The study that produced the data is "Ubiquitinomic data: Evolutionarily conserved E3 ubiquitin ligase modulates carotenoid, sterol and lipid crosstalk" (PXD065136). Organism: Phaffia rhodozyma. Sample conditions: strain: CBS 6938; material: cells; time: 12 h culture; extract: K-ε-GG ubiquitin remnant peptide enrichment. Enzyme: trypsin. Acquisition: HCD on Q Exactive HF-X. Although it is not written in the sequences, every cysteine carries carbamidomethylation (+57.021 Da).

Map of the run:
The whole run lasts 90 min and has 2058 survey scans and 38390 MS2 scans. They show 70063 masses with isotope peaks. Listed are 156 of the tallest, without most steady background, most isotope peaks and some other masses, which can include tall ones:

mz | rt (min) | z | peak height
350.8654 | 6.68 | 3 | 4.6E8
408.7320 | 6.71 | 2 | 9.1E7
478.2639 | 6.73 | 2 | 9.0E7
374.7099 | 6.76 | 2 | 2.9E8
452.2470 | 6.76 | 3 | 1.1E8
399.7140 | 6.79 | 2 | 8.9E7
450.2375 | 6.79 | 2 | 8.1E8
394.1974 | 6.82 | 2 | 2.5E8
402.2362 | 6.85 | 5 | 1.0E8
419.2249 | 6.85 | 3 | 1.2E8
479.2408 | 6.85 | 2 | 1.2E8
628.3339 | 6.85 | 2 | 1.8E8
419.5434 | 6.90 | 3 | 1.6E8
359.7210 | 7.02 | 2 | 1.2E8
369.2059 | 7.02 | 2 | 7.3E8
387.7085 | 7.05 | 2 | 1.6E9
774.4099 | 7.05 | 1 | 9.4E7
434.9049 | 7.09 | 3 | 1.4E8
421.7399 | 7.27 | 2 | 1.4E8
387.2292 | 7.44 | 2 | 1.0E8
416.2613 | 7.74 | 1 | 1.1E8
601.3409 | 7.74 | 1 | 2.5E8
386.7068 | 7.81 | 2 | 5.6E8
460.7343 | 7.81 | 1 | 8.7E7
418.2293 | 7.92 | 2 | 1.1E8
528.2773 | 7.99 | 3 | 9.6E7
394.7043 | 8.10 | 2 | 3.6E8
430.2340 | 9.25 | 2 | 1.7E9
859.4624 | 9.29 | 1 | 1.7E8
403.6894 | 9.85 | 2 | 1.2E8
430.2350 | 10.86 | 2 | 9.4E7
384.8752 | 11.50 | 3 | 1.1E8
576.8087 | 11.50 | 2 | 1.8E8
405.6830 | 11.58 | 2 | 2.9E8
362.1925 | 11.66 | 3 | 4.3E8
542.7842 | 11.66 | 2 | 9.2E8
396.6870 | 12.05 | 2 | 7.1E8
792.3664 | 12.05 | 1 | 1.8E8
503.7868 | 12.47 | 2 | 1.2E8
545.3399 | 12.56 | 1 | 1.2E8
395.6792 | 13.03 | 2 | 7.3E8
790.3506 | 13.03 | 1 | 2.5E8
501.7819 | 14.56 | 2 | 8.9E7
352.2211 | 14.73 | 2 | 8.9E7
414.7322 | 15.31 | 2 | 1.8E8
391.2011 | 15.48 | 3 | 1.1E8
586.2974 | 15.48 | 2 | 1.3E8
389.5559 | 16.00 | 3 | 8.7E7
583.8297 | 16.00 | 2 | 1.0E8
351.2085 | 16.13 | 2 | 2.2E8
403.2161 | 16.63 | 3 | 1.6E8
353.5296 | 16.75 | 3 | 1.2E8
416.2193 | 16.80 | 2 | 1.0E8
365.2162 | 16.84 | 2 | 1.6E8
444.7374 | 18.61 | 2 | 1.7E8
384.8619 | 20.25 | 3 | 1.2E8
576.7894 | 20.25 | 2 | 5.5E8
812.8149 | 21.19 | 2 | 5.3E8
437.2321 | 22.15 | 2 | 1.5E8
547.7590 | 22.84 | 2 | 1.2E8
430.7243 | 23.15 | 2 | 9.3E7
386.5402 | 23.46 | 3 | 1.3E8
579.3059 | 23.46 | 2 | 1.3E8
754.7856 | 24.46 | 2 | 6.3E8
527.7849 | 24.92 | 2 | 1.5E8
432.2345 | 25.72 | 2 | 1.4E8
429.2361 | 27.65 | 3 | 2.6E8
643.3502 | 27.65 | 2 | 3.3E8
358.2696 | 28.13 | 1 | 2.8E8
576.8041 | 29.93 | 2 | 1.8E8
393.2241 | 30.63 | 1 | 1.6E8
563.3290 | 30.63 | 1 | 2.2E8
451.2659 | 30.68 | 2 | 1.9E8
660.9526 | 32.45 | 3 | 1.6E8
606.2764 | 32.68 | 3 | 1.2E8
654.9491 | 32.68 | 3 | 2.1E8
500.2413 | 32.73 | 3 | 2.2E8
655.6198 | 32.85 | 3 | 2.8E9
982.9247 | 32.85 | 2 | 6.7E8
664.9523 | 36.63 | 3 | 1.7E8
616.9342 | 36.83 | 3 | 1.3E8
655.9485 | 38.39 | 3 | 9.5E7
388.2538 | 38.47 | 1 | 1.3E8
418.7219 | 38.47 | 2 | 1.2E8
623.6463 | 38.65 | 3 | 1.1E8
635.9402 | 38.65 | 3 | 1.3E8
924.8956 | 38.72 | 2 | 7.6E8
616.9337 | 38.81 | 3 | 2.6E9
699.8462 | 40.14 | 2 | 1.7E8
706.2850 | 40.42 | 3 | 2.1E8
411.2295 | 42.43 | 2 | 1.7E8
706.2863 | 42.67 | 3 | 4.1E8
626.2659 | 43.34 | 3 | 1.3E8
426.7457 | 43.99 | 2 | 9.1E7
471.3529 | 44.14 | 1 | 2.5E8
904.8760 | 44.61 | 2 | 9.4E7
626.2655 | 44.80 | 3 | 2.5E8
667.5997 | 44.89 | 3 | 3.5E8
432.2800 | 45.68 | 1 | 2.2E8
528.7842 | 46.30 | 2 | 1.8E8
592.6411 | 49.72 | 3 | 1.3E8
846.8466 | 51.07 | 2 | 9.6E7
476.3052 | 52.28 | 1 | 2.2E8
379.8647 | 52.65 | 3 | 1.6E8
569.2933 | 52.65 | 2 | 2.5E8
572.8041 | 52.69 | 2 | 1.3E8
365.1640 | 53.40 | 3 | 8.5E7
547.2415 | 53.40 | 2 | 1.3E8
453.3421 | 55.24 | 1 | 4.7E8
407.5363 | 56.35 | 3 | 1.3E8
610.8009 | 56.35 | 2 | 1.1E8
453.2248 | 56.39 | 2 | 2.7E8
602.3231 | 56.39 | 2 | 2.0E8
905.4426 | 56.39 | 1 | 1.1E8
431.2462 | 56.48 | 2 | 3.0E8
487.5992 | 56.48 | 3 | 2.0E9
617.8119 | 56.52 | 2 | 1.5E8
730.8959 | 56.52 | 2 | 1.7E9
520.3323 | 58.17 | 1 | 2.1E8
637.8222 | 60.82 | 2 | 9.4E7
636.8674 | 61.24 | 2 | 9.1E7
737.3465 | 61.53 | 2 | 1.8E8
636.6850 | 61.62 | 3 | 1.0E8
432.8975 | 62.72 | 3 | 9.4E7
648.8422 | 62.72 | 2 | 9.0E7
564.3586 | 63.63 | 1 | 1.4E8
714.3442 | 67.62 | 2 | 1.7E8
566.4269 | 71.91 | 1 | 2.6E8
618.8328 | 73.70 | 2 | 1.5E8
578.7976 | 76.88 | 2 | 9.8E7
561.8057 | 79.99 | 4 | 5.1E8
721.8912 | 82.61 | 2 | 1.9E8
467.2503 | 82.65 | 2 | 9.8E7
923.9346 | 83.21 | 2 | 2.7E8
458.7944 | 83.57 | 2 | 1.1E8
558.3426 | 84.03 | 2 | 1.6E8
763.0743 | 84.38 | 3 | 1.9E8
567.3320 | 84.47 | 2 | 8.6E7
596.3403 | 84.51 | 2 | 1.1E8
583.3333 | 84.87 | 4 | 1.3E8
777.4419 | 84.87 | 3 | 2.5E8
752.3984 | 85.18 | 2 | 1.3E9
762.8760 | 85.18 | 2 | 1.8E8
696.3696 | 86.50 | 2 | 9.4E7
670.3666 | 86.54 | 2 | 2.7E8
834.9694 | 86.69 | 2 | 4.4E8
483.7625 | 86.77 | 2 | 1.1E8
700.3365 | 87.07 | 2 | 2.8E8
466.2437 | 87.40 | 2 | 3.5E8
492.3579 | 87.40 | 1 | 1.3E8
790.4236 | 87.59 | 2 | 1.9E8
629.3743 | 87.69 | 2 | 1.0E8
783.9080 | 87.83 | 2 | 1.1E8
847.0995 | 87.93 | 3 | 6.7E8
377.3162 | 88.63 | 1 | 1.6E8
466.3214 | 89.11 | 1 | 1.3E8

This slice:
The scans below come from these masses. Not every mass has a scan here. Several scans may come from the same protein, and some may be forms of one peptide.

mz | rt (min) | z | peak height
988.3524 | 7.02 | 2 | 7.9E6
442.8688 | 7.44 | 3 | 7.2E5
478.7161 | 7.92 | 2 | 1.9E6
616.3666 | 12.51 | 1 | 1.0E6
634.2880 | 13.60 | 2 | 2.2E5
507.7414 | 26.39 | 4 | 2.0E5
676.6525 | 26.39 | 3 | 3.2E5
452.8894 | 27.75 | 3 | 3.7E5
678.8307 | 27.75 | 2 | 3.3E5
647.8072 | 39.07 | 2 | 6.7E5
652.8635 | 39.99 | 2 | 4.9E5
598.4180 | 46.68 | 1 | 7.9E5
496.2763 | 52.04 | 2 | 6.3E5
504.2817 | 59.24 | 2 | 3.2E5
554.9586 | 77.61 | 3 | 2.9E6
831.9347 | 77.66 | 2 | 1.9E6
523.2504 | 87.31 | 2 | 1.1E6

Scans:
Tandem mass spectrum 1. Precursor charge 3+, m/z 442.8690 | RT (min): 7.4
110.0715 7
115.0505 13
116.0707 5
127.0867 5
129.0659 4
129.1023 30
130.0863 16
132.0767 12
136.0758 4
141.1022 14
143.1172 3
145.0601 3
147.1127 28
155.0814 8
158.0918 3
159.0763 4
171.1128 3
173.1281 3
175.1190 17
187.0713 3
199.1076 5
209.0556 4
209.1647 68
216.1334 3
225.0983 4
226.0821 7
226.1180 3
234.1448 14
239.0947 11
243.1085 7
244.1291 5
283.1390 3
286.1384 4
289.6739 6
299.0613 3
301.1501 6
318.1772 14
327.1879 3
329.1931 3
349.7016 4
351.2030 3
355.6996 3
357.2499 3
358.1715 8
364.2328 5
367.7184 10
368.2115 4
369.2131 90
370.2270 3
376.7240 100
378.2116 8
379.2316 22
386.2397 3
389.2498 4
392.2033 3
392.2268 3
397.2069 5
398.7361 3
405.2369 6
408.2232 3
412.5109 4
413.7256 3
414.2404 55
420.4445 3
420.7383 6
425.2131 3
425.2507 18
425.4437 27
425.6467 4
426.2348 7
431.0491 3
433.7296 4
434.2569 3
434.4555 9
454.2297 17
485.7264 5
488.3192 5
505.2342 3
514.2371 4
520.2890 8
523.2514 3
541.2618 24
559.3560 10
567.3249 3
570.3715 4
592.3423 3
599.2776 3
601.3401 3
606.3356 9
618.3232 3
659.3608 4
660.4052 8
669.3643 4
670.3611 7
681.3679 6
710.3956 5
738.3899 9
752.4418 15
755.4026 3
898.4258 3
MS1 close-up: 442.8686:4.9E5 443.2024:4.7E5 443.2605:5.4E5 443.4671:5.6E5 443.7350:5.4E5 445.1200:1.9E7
Ion assignments:
- y1 +K, 147.11
- y2 +S, 234.14
- y3 +Y, 397.21
- y3^2+, 199.11
- y4 +G, 454.23
- y5 +S, 541.26
- y6^2+ +K[+114.0429], 392.20
- y7 +D, 898.43
- y8^2+ +E, 514.24
- b2 +NQ, 243.11
- y1-H2O, 129.10
- y1-NH3, 130.09
- y2-H2O, 216.13
- y5-H2O, 523.25
- y8-H2O^2+, 505.23
- b2-H2O, 225.10
- b2-NH3, 226.08
- Imm-Y, 136.08
Top hit: NQGEDK[+114.0429]SGYSK
Confidence in the match: confident, 99%
From: Beta-1,6-N-acetylglucosaminyltransferase, contains WSC domain (A0A0F7SNL6, Phaffia rhodozyma)

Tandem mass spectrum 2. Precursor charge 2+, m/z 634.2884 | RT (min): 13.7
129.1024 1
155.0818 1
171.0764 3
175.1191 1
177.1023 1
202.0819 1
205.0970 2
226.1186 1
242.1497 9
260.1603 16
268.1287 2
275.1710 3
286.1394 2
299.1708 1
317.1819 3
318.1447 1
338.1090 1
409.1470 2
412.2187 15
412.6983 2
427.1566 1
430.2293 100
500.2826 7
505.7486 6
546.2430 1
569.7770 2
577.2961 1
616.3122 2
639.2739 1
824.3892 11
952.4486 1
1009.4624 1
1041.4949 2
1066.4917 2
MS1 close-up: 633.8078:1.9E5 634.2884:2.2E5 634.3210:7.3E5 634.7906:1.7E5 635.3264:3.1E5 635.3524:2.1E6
Ion assignments:
- y1 +R, 175.12
- y7, 824.39
- y7^2+, 412.70
- y9 +GA, 952.45
- y10 +G, 1009.46
- y11 +G, 1066.49
- b2 +SN, 202.08
- b6-NH3, 427.16
Top hit: SNGGGAPTSNYSR
Confidence in the match: probable, 90%
From: peptidylprolyl isomerase (A0A0F7SW17, Phaffia rhodozyma)

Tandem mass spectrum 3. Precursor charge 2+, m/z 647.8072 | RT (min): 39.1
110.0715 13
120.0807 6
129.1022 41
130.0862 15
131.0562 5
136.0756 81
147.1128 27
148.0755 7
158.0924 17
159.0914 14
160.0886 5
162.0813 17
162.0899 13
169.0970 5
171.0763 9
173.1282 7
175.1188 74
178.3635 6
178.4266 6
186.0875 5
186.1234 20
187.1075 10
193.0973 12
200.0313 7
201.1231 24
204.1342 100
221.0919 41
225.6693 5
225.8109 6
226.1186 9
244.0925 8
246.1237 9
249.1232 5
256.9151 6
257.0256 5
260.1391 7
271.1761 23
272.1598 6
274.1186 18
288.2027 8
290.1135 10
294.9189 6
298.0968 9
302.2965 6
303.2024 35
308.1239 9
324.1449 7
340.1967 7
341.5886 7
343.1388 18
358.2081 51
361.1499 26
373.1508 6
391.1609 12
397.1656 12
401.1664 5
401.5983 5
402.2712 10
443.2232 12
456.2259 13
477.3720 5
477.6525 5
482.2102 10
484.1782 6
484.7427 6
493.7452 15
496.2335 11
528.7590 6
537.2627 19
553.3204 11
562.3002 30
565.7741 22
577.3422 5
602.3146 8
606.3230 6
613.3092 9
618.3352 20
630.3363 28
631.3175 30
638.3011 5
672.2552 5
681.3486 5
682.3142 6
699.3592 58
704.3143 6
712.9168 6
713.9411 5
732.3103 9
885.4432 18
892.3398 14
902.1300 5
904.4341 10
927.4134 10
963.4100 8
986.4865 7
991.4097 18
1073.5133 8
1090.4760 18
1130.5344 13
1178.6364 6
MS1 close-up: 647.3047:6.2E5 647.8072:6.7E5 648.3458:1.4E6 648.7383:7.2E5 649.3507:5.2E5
Ion assignments:
- y1 +K, 147.11
- y2 +G, 204.13
- y3 +V, 303.20
- y4 +V, 402.27
- y5 +C, 562.30
- y6 +H, 699.36
- y7 +W, 885.44
- y7^2+, 443.22
- y8 +T, 986.49
- y8^2+, 493.75
- y9 +S, 1073.51
- y9^2+, 537.26
- y10 +G, 1130.53
- y10^2+, 565.77
- b2 +YG, 221.09
- b3 +S, 308.12
- b6 +TWH, 732.31
- b7 +C, 892.34
- b8 +V, 991.41
- b9 +V, 1090.48
- y1-H2O, 129.10
- y1-NH3, 130.09
- y2-H2O, 186.12
- y2-NH3, 187.11
- y8-H2O^2+, 484.74
- b3-H2O, 290.11
- b4-H2O, 391.16
- a2, 193.10
- a6, 704.31
- a8, 963.41
- p-H2O^2+, 638.30
- int HC, 298.10
- int WH, 324.14
- int HCV, 397.17
- int WHC, 484.18
- int HCVV, 496.23
- Imm-H, 110.07
- Imm-Y, 136.08
- Imm-W, 159.09
Top hit: YGSTWHCVVGK as its M+1 isotope
Confidence in the match: confident, 99%
From: Dynein light chain (A0A0F7SFA0, Phaffia rhodozyma)

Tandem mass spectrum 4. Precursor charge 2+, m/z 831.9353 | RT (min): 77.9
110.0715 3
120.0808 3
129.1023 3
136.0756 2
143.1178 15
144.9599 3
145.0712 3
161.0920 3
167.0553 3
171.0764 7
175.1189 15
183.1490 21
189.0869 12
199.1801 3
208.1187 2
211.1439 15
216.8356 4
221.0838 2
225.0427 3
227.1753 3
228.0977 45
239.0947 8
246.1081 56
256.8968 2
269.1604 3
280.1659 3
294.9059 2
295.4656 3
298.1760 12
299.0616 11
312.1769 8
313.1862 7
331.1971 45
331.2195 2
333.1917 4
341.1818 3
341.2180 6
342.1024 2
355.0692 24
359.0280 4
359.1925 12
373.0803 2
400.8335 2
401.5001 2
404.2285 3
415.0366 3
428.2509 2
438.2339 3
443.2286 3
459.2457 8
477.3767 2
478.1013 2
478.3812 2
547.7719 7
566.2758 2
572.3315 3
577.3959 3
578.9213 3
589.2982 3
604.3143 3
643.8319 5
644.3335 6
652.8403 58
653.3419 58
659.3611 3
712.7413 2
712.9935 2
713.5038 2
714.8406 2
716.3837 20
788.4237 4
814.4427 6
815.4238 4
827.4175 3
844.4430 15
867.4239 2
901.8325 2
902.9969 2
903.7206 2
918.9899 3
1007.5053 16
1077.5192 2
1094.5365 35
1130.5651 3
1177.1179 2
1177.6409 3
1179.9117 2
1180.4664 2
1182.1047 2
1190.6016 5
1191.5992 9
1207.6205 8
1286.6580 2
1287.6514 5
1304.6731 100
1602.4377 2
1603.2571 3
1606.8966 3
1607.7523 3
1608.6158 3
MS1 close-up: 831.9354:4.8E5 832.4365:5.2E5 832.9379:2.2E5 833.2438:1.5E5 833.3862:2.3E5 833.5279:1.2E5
Ion assignments:
- y1 +R, 175.12
- y2 +H, 312.18
- y3 +F, 459.25
- y4 +I, 572.33
- y5 +S, 659.36
- y6 +G, 716.38
- y7 +Q, 844.44
- y8 +Y, 1007.51
- y9 +S, 1094.54
- y9^2+, 547.77
- y10 +L, 1207.62
- y10^2+, 604.31
- y11 +P, 1304.67
- y11^2+, 652.84
- b2 +TS, 189.09
- b3 +G, 246.11
- b4 +I, 359.19
- y7-NH3, 827.42
- y9-NH3, 1077.52
- y10-NH3, 1190.60
- y11-H2O, 1286.66
- y11-NH3, 1287.65
- y11-H2O^2+, 643.83
- y11-NH3^2+, 644.33
- b2-H2O, 171.08
- b3-H2O, 228.10
- b4-H2O, 341.18
- b5-H2O, 438.23
- a2, 161.09
- a4, 331.20
- int IP-CO, 183.15
- int IP, 211.14
- int PLS-H2O, 280.17
- int PLS, 298.18
- int PLSYQ, 589.30
- Imm-H, 110.07
- Imm-F, 120.08
- Imm-Y, 136.08
- y11^2+ isotope, 653.34
Top hit: TSGIPLSYQGSIFHR
Confidence in the match: confident, 99%
From: peptidylprolyl isomerase (A0A0F7SW17, Phaffia rhodozyma)

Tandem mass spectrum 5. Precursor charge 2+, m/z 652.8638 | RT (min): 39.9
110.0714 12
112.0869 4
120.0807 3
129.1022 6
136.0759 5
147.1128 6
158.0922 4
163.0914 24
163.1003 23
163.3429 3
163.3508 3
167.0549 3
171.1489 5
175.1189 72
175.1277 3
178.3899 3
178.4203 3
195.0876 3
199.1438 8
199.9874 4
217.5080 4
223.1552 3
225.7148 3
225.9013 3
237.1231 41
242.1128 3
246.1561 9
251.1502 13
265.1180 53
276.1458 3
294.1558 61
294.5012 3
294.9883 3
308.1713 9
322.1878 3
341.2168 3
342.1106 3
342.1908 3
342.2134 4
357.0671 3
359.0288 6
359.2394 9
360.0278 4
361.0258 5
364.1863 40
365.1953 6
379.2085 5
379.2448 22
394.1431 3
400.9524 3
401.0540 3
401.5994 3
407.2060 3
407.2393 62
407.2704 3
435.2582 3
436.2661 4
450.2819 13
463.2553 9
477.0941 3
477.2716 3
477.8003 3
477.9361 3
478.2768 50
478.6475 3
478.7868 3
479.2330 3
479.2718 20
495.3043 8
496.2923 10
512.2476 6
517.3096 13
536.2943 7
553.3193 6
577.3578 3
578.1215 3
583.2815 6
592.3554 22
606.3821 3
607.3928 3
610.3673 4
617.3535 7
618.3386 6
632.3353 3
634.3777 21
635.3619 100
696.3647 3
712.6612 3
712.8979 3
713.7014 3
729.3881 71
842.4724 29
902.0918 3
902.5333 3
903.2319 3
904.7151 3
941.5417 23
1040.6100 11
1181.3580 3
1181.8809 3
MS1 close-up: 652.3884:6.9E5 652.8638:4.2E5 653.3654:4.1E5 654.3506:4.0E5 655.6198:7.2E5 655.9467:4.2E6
Ion assignments:
- y1 +K, 147.11
- y4 +GK[+114.0429]A, 517.31
- y5 +D, 632.34
- y6 +P, 729.39
- y6^2+, 365.20
- y7 +L, 842.47
- y8 +V, 941.54
- y9 +V, 1040.61
- b2 +TY, 265.12
- b3 +V, 364.19
- b4 +V, 463.26
- y1-H2O, 129.10
- a2, 237.12
- a4, 435.26
- int PDGK[+114.0429], 512.25
- int PDGK[+114.0429]A, 583.28
- Imm-Y, 136.08
Top hit: TYVVLPDGK[+114.0429]AK
Confidence in the match: confident, 98%
From: Ceramide glucosyltransferase (A0A0F7SHC4, Phaffia rhodozyma)

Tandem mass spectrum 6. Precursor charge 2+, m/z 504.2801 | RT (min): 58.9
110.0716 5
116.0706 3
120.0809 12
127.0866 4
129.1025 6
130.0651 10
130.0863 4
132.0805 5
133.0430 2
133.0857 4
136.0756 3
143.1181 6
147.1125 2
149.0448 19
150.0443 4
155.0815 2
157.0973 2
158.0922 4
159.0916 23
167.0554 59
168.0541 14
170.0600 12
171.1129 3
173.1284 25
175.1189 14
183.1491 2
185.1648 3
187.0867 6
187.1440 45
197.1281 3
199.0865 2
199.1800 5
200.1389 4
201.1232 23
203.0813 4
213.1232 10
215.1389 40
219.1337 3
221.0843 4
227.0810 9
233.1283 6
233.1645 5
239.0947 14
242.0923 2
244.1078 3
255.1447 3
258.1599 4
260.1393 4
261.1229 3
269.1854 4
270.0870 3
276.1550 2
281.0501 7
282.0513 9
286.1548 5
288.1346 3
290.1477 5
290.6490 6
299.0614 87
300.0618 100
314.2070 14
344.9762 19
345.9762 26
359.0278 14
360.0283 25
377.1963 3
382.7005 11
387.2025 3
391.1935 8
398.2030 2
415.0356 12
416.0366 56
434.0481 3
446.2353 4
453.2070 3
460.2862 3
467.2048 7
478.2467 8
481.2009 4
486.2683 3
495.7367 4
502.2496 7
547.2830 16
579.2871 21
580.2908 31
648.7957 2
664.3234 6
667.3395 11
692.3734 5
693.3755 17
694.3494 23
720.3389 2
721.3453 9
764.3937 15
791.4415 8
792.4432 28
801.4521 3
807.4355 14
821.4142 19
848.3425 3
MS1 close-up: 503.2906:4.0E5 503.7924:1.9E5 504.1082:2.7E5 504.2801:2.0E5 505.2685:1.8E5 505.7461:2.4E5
Ion assignments:
- y1 +R, 175.12
- y4 +SSP, 446.24
- y5 +T, 547.28
- y6 +F, 694.35
- y7 +L, 807.44
- b2 +SL, 201.12
- b3 +L, 314.21
- y1-NH3, 158.09
- y2-NH3, 255.14
- a2, 173.13
- Imm-F, 120.08
Top hit: SLLFTSSPR
Confidence in the match: probable, 90%
From: Damage-specific DNA binding complex, subunit DDB1 (A0A0F7SVV1, Phaffia rhodozyma)

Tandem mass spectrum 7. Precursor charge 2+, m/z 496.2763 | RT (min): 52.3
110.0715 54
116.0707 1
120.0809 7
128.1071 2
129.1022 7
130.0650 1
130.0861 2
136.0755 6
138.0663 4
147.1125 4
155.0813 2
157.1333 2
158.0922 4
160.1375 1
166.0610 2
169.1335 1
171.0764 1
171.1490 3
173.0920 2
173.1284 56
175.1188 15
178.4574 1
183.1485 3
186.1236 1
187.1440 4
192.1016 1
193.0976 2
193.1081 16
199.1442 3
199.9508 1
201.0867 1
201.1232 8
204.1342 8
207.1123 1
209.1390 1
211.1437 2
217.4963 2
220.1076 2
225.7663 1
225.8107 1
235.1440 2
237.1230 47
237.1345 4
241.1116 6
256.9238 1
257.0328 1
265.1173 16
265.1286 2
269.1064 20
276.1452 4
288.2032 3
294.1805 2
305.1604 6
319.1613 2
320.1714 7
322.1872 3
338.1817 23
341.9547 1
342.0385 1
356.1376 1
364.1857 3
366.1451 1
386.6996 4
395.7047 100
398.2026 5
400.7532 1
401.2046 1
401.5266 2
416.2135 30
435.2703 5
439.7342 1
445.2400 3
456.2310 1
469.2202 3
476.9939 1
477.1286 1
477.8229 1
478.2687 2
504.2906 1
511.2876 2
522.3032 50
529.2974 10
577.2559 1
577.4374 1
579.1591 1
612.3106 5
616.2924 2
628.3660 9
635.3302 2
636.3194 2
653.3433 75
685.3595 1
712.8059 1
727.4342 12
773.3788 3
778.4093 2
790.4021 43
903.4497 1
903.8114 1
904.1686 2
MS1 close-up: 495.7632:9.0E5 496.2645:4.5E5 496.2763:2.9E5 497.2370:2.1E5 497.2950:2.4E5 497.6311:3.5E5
Relative to scan 5, the neutral mass is about 313.17 Da lighter. Recurring here: that scan's b2, b3 and y1. Moved by the same mass: scan 5's y4 to 204.13 (y2 here), y5 to 319.16 (y3 here), y6 to 416.21 (y4 here), y7 to 529.30 (y5 here), y8 to 628.37 (y6 here).
Ion assignments:
- y1 +K, 147.11
- y2 +G, 204.13
- y3 +D, 319.16
- y4 +P, 416.21
- y5 +L, 529.30
- y6 +V, 628.37
- y7 +V, 727.43
- b2 +TY, 265.12
- b3 +V, 364.19
- y1-H2O, 129.10
- y1-NH3, 130.09
- y2-H2O, 186.12
- y4-H2O, 398.20
- y5-H2O, 511.29
- b4-H2O, 445.24
- a2, 237.12
- Imm-Y, 136.08
Top hit: TYVVLPDGK
Confidence in the match: confident, 99%
From: Ceramide glucosyltransferase (A0A0F7SHC4, Phaffia rhodozyma)
Probably co-isolated: TVHMSLFR/2 at m/z 495.76, with y1 175.12, b2 201.12, y2 322.19, b3 338.18, y3 435.27, b4 469.22, y4 522.30, y5 653.34, y6 790.40

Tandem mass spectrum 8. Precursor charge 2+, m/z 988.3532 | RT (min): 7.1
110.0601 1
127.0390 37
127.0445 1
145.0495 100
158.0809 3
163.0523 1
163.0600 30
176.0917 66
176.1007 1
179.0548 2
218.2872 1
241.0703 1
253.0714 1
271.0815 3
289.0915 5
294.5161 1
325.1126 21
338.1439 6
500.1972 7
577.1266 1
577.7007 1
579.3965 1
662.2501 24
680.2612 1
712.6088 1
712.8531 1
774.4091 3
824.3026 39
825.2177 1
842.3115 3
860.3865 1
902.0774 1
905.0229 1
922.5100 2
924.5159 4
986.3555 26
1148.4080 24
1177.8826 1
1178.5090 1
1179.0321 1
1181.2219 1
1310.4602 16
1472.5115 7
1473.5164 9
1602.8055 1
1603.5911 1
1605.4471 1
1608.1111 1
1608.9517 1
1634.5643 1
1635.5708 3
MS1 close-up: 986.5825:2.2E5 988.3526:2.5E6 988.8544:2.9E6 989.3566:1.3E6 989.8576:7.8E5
Ion assignments: none
Top hit: not identified

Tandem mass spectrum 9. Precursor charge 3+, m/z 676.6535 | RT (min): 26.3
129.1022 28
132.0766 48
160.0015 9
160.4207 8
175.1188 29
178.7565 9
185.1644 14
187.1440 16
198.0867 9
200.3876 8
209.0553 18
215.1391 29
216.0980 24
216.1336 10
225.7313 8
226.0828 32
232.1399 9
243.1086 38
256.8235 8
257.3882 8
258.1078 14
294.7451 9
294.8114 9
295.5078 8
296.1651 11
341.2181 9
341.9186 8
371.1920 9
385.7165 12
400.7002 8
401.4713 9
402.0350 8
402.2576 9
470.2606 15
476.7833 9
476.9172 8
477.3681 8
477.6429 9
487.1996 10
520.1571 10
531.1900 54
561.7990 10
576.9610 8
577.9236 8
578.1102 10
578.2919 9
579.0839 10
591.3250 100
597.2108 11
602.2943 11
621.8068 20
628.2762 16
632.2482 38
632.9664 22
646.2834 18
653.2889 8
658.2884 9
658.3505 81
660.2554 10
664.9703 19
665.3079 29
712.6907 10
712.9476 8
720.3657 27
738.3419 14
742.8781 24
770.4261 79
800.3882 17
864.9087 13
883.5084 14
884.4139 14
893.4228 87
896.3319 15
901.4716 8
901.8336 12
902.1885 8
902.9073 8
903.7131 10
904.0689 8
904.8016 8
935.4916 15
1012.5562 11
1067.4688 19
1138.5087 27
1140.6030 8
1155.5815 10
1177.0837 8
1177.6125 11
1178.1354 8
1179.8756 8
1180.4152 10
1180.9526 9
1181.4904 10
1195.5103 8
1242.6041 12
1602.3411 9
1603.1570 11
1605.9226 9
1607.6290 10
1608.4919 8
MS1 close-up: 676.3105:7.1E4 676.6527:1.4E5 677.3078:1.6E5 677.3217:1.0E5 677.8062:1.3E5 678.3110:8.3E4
Relative to scan 1, this peptide measures about 701.35 Da heavier. The peaks in common include scan 1's b2. Moved by the same mass, divided by the ion's charge: scan 1's y2 to 935.49 (y8 here), y4 to 1155.58 (y10 here), y5 to 1242.60 (y11 here), y6^2+ to 742.88 (y12^2+ here), y8^2+ to 864.91 (y14^2+ here).
Ion assignments:
- y1 +R, 175.12
- y2 +G, 232.14
- y5 +PYV, 591.33
- y5^2+, 296.17
- y6 +E, 720.37
- y8 +SK, 935.49
- y10 +GY, 1155.58
- y10^2+, 578.29
- y11 +S, 1242.60
- y11^2+, 621.81
- y12^2+ +K[+114.0429], 742.88
- y13^2+ +D, 800.39
- y14^2+ +E, 864.91
- y15^2+ +G, 893.42
- b2 +NQ, 243.11
- y15-H2O^2+, 884.41
- b2-NH3, 226.08
- b11-NH3^2+, 646.28
Top hit: NQGEDK[+114.0429]SGYSKEPYVGR
Confidence in the match: confident, 99%
From: Beta-1,6-N-acetylglucosaminyltransferase, contains WSC domain (A0A0F7SNL6, Phaffia rhodozyma)

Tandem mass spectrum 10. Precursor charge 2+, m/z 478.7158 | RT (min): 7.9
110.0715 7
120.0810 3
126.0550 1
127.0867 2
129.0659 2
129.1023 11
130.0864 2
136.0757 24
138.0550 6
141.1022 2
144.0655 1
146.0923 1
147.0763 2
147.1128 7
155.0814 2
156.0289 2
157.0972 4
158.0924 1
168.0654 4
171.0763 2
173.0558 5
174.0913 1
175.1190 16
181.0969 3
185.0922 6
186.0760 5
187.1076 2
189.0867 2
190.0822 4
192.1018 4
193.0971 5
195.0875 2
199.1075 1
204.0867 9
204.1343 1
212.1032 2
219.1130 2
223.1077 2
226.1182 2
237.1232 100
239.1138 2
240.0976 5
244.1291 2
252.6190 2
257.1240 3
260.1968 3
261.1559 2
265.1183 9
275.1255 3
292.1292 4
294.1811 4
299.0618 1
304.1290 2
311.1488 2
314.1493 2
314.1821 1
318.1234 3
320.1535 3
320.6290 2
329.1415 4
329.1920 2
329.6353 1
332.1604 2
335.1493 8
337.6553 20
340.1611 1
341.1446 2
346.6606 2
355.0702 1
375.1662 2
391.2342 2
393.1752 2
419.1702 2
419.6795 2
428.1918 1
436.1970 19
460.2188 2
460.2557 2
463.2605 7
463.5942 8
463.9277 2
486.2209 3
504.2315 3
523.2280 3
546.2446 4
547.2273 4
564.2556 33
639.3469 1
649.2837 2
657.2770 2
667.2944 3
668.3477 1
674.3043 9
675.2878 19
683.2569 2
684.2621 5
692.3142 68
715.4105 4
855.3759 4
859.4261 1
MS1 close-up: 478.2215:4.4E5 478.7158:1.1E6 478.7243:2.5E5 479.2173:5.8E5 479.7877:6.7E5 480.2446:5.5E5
Ion assignments:
- y1 +R, 175.12
- y2 +C, 335.15
- y3 +T, 436.20
- y4 +Q, 564.26
- y5 +Q, 692.31
- y5^2+, 346.66
- y6 +Y, 855.38
- y6^2+, 428.19
- b2 +TY, 265.12
- b3 +Q, 393.18
- y1-NH3, 158.09
- y2-NH3, 318.12
- y3-NH3, 419.17
- y4-H2O, 546.24
- y4-NH3, 547.23
- y5-H2O, 674.30
- y5-NH3, 675.29
- y5-H2O^2+, 337.66
- y6-NH3^2+, 419.68
- b3-H2O, 375.17
- a2, 237.12
- int QQ, 257.12
- int YQ, 292.13
- Imm-Y, 136.08
Top hit: TYQQTCR
Confidence in the match: confident, 99%
From: Kinetochore protein NDC80 (A0A0F7SJL8, Phaffia rhodozyma)

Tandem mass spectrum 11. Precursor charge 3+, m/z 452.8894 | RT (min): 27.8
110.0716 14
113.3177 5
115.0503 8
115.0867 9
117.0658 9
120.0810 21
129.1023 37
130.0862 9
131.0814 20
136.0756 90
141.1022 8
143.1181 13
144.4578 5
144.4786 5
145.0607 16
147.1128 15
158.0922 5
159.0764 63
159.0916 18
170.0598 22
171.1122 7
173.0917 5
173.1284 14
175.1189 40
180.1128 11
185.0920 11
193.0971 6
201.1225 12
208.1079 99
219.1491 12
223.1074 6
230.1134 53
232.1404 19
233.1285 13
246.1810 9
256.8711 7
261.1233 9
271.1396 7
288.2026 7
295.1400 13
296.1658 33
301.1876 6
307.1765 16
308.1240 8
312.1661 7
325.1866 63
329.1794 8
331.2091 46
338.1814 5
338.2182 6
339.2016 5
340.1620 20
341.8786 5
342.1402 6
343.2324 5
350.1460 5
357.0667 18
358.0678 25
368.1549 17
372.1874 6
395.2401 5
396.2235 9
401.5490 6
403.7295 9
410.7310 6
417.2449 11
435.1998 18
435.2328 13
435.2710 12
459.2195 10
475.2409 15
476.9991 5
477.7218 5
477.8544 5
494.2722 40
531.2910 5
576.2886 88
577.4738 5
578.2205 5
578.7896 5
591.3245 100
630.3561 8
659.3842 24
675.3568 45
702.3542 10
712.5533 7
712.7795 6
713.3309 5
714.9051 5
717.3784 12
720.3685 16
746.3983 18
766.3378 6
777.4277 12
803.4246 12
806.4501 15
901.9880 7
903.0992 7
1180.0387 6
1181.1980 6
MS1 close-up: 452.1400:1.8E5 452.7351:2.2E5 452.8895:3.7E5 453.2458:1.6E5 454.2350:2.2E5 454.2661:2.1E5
Against scan 9, this peptide measures about 671.29 Da lighter. Shared peaks include scan 9's y1, y2, y5, y5^2+ and y6.
Ion assignments:
- y1 +R, 175.12
- y2 +G, 232.14
- y3 +V, 331.21
- y4 +Y, 494.27
- y5 +P, 591.32
- y5^2+, 296.17
- y6 +E, 720.37
- b2 +SG, 145.06
- b3 +Y, 308.12
- b6 +SK[+114.0429]E, 766.34
- y1-NH3, 158.09
- y6-H2O, 702.35
- a2, 117.07
- int SK[+114.0429]E, 459.22
- Imm-Y, 136.08
Top hit: SGYSK[+114.0429]EPYVGR
Confidence in the match: confident, 99%
From: Beta-1,6-N-acetylglucosaminyltransferase, contains WSC domain (A0A0F7SNL6, Phaffia rhodozyma)

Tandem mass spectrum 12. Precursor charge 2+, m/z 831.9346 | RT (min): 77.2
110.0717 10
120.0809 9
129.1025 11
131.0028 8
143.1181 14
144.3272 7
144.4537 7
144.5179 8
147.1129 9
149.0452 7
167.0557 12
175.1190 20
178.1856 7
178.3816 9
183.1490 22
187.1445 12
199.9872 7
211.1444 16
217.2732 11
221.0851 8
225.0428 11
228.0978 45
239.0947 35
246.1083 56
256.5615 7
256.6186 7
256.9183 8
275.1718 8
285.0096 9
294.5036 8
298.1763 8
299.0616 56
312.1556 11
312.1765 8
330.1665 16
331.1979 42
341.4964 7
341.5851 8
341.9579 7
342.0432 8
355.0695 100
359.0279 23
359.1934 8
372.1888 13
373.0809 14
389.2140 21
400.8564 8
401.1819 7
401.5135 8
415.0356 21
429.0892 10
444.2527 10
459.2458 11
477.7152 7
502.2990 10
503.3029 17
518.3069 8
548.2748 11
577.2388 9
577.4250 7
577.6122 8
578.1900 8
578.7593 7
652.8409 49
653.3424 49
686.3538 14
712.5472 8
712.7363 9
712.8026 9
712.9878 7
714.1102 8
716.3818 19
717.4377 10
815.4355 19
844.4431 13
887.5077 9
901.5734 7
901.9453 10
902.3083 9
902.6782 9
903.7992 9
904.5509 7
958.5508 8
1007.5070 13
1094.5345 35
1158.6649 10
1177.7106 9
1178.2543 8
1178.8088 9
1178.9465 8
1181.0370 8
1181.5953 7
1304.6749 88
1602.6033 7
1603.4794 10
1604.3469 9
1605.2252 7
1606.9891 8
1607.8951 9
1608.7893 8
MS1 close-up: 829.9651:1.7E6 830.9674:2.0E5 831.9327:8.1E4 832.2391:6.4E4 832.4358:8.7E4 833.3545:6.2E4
The same precursor as scan 4. The peaks in common include scan 4's y2, y3, y6, y7, y8, y9, y11 and y11^2+.
Ion assignments:
- y1 +R, 175.12
- y2 +H, 312.18
- y3 +F, 459.25
- y6 +GSI, 716.38
- y7 +Q, 844.44
- y8 +Y, 1007.51
- y9 +S, 1094.53
- y11 +PL, 1304.67
- y11^2+, 652.84
- b3 +TSG, 246.11
- b4 +I, 359.19
- b3-H2O, 228.10
- a4, 331.20
- int PLS, 298.18
- Imm-H, 110.07
- Imm-F, 120.08
- y11^2+ isotope, 653.34
Top hit: TSGIPLSYQGSIFHR
Confidence in the match: confident, 99%
From: peptidylprolyl isomerase (A0A0F7SW17, Phaffia rhodozyma)

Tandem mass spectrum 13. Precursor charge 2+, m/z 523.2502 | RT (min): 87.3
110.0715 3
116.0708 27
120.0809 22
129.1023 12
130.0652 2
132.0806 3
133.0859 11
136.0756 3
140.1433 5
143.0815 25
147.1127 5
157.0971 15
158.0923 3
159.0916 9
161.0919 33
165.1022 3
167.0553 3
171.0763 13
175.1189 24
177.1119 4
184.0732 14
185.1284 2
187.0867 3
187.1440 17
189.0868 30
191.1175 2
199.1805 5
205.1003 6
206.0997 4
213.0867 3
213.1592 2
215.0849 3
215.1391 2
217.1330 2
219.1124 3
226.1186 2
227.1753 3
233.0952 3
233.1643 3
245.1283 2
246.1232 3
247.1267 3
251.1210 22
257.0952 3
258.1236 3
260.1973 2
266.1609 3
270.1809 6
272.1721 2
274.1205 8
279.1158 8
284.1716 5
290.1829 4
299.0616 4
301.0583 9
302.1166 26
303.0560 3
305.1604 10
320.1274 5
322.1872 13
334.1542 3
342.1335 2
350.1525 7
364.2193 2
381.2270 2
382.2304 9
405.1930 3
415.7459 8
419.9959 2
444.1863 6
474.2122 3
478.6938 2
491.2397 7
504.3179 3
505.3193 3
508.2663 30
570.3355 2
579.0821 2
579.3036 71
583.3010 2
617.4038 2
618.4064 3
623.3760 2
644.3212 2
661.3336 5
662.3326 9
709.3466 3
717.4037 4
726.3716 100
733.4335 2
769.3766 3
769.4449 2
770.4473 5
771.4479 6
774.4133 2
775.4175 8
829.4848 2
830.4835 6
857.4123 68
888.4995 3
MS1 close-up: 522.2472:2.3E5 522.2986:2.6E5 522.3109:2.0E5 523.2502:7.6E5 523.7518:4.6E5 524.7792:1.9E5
Ion assignments:
- y1 +R, 175.12
- y2 +F, 322.19
- y3 +W, 508.27
- y4 +A, 579.30
- y5 +F, 726.37
- y6 +M, 857.41
- b2 +ST, 189.09
- b3 +M, 320.13
- y1-NH3, 158.09
- y2-NH3, 305.16
- y3-NH3, 491.24
- y5-NH3, 709.35
- b2-H2O, 171.08
- b3-H2O, 302.12
- a2, 161.09
- int FA-CO, 191.12
- int TM-CO, 205.10
- int TM-H2O, 215.08
- int FA, 219.11
- int TM, 233.10
- int MF-CO, 251.12
- int AW, 258.12
- int MF, 279.12
- int WF, 334.15
- int MFA, 350.15
- int FAW, 405.19
- Imm-F, 120.08
- Imm-W, 159.09
Top hit: STMFAWFR
Confidence in the match: confident, 99%
From: Ceramide glucosyltransferase (A0A0F7SHC4, Phaffia rhodozyma)

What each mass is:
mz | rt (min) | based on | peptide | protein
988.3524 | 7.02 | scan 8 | unassigned | -
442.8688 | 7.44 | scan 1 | NQGEDK[+114.0429]SGYSK | Beta-1,6-N-acetylglucosaminyltransferase, contains WSC domain (A0A0F7SNL6)
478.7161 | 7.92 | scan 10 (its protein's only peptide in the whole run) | TYQQTCR | Kinetochore protein NDC80 (A0A0F7SJL8) (rests on one peptide)
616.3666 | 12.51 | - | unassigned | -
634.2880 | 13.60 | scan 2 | SNGGGAPTSNYSR | peptidylprolyl isomerase (A0A0F7SW17)
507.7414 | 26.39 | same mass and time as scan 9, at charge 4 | NQGEDK[+114.0429]SGYSKEPYVGR | Beta-1,6-N-acetylglucosaminyltransferase, contains WSC domain (A0A0F7SNL6)
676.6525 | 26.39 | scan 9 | NQGEDK[+114.0429]SGYSKEPYVGR | Beta-1,6-N-acetylglucosaminyltransferase, contains WSC domain (A0A0F7SNL6)
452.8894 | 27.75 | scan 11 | SGYSK[+114.0429]EPYVGR | Beta-1,6-N-acetylglucosaminyltransferase, contains WSC domain (A0A0F7SNL6)
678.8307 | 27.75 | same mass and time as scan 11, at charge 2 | SGYSK[+114.0429]EPYVGR | Beta-1,6-N-acetylglucosaminyltransferase, contains WSC domain (A0A0F7SNL6)
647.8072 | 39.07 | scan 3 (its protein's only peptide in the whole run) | YGSTWHCVVGK as its M+1 isotope | Dynein light chain (A0A0F7SFA0) (rests on one peptide)
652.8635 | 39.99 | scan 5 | TYVVLPDGK[+114.0429]AK | Ceramide glucosyltransferase (A0A0F7SHC4)
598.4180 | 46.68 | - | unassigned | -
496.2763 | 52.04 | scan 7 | TYVVLPDGK | Ceramide glucosyltransferase (A0A0F7SHC4)
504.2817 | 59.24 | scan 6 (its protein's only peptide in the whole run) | SLLFTSSPR | Damage-specific DNA binding complex, subunit DDB1 (A0A0F7SVV1) (rests on one peptide)
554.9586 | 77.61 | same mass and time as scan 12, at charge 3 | TSGIPLSYQGSIFHR | peptidylprolyl isomerase (A0A0F7SW17)
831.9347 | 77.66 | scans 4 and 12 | TSGIPLSYQGSIFHR | peptidylprolyl isomerase (A0A0F7SW17)
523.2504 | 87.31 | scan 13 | STMFAWFR | Ceramide glucosyltransferase (A0A0F7SHC4)

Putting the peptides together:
- Scans 1, 9 and 11: 3 peptides of Beta-1,6-N-acetylglucosaminyltransferase, contains WSC domain (A0A0F7SNL6, Phaffia rhodozyma). These scans cover residues 343-359 of its 566 residues.
- Scans 2, 4 and 12: 2 peptides of peptidylprolyl isomerase (A0A0F7SW17, Phaffia rhodozyma). These scans cover residues 50-64 and 332-344 of its 504 residues.
- Scans 5, 7 and 13: 3 peptides of Ceramide glucosyltransferase (A0A0F7SHC4, Phaffia rhodozyma). These scans cover residues 520-530 and 549-556 of its 574 residues.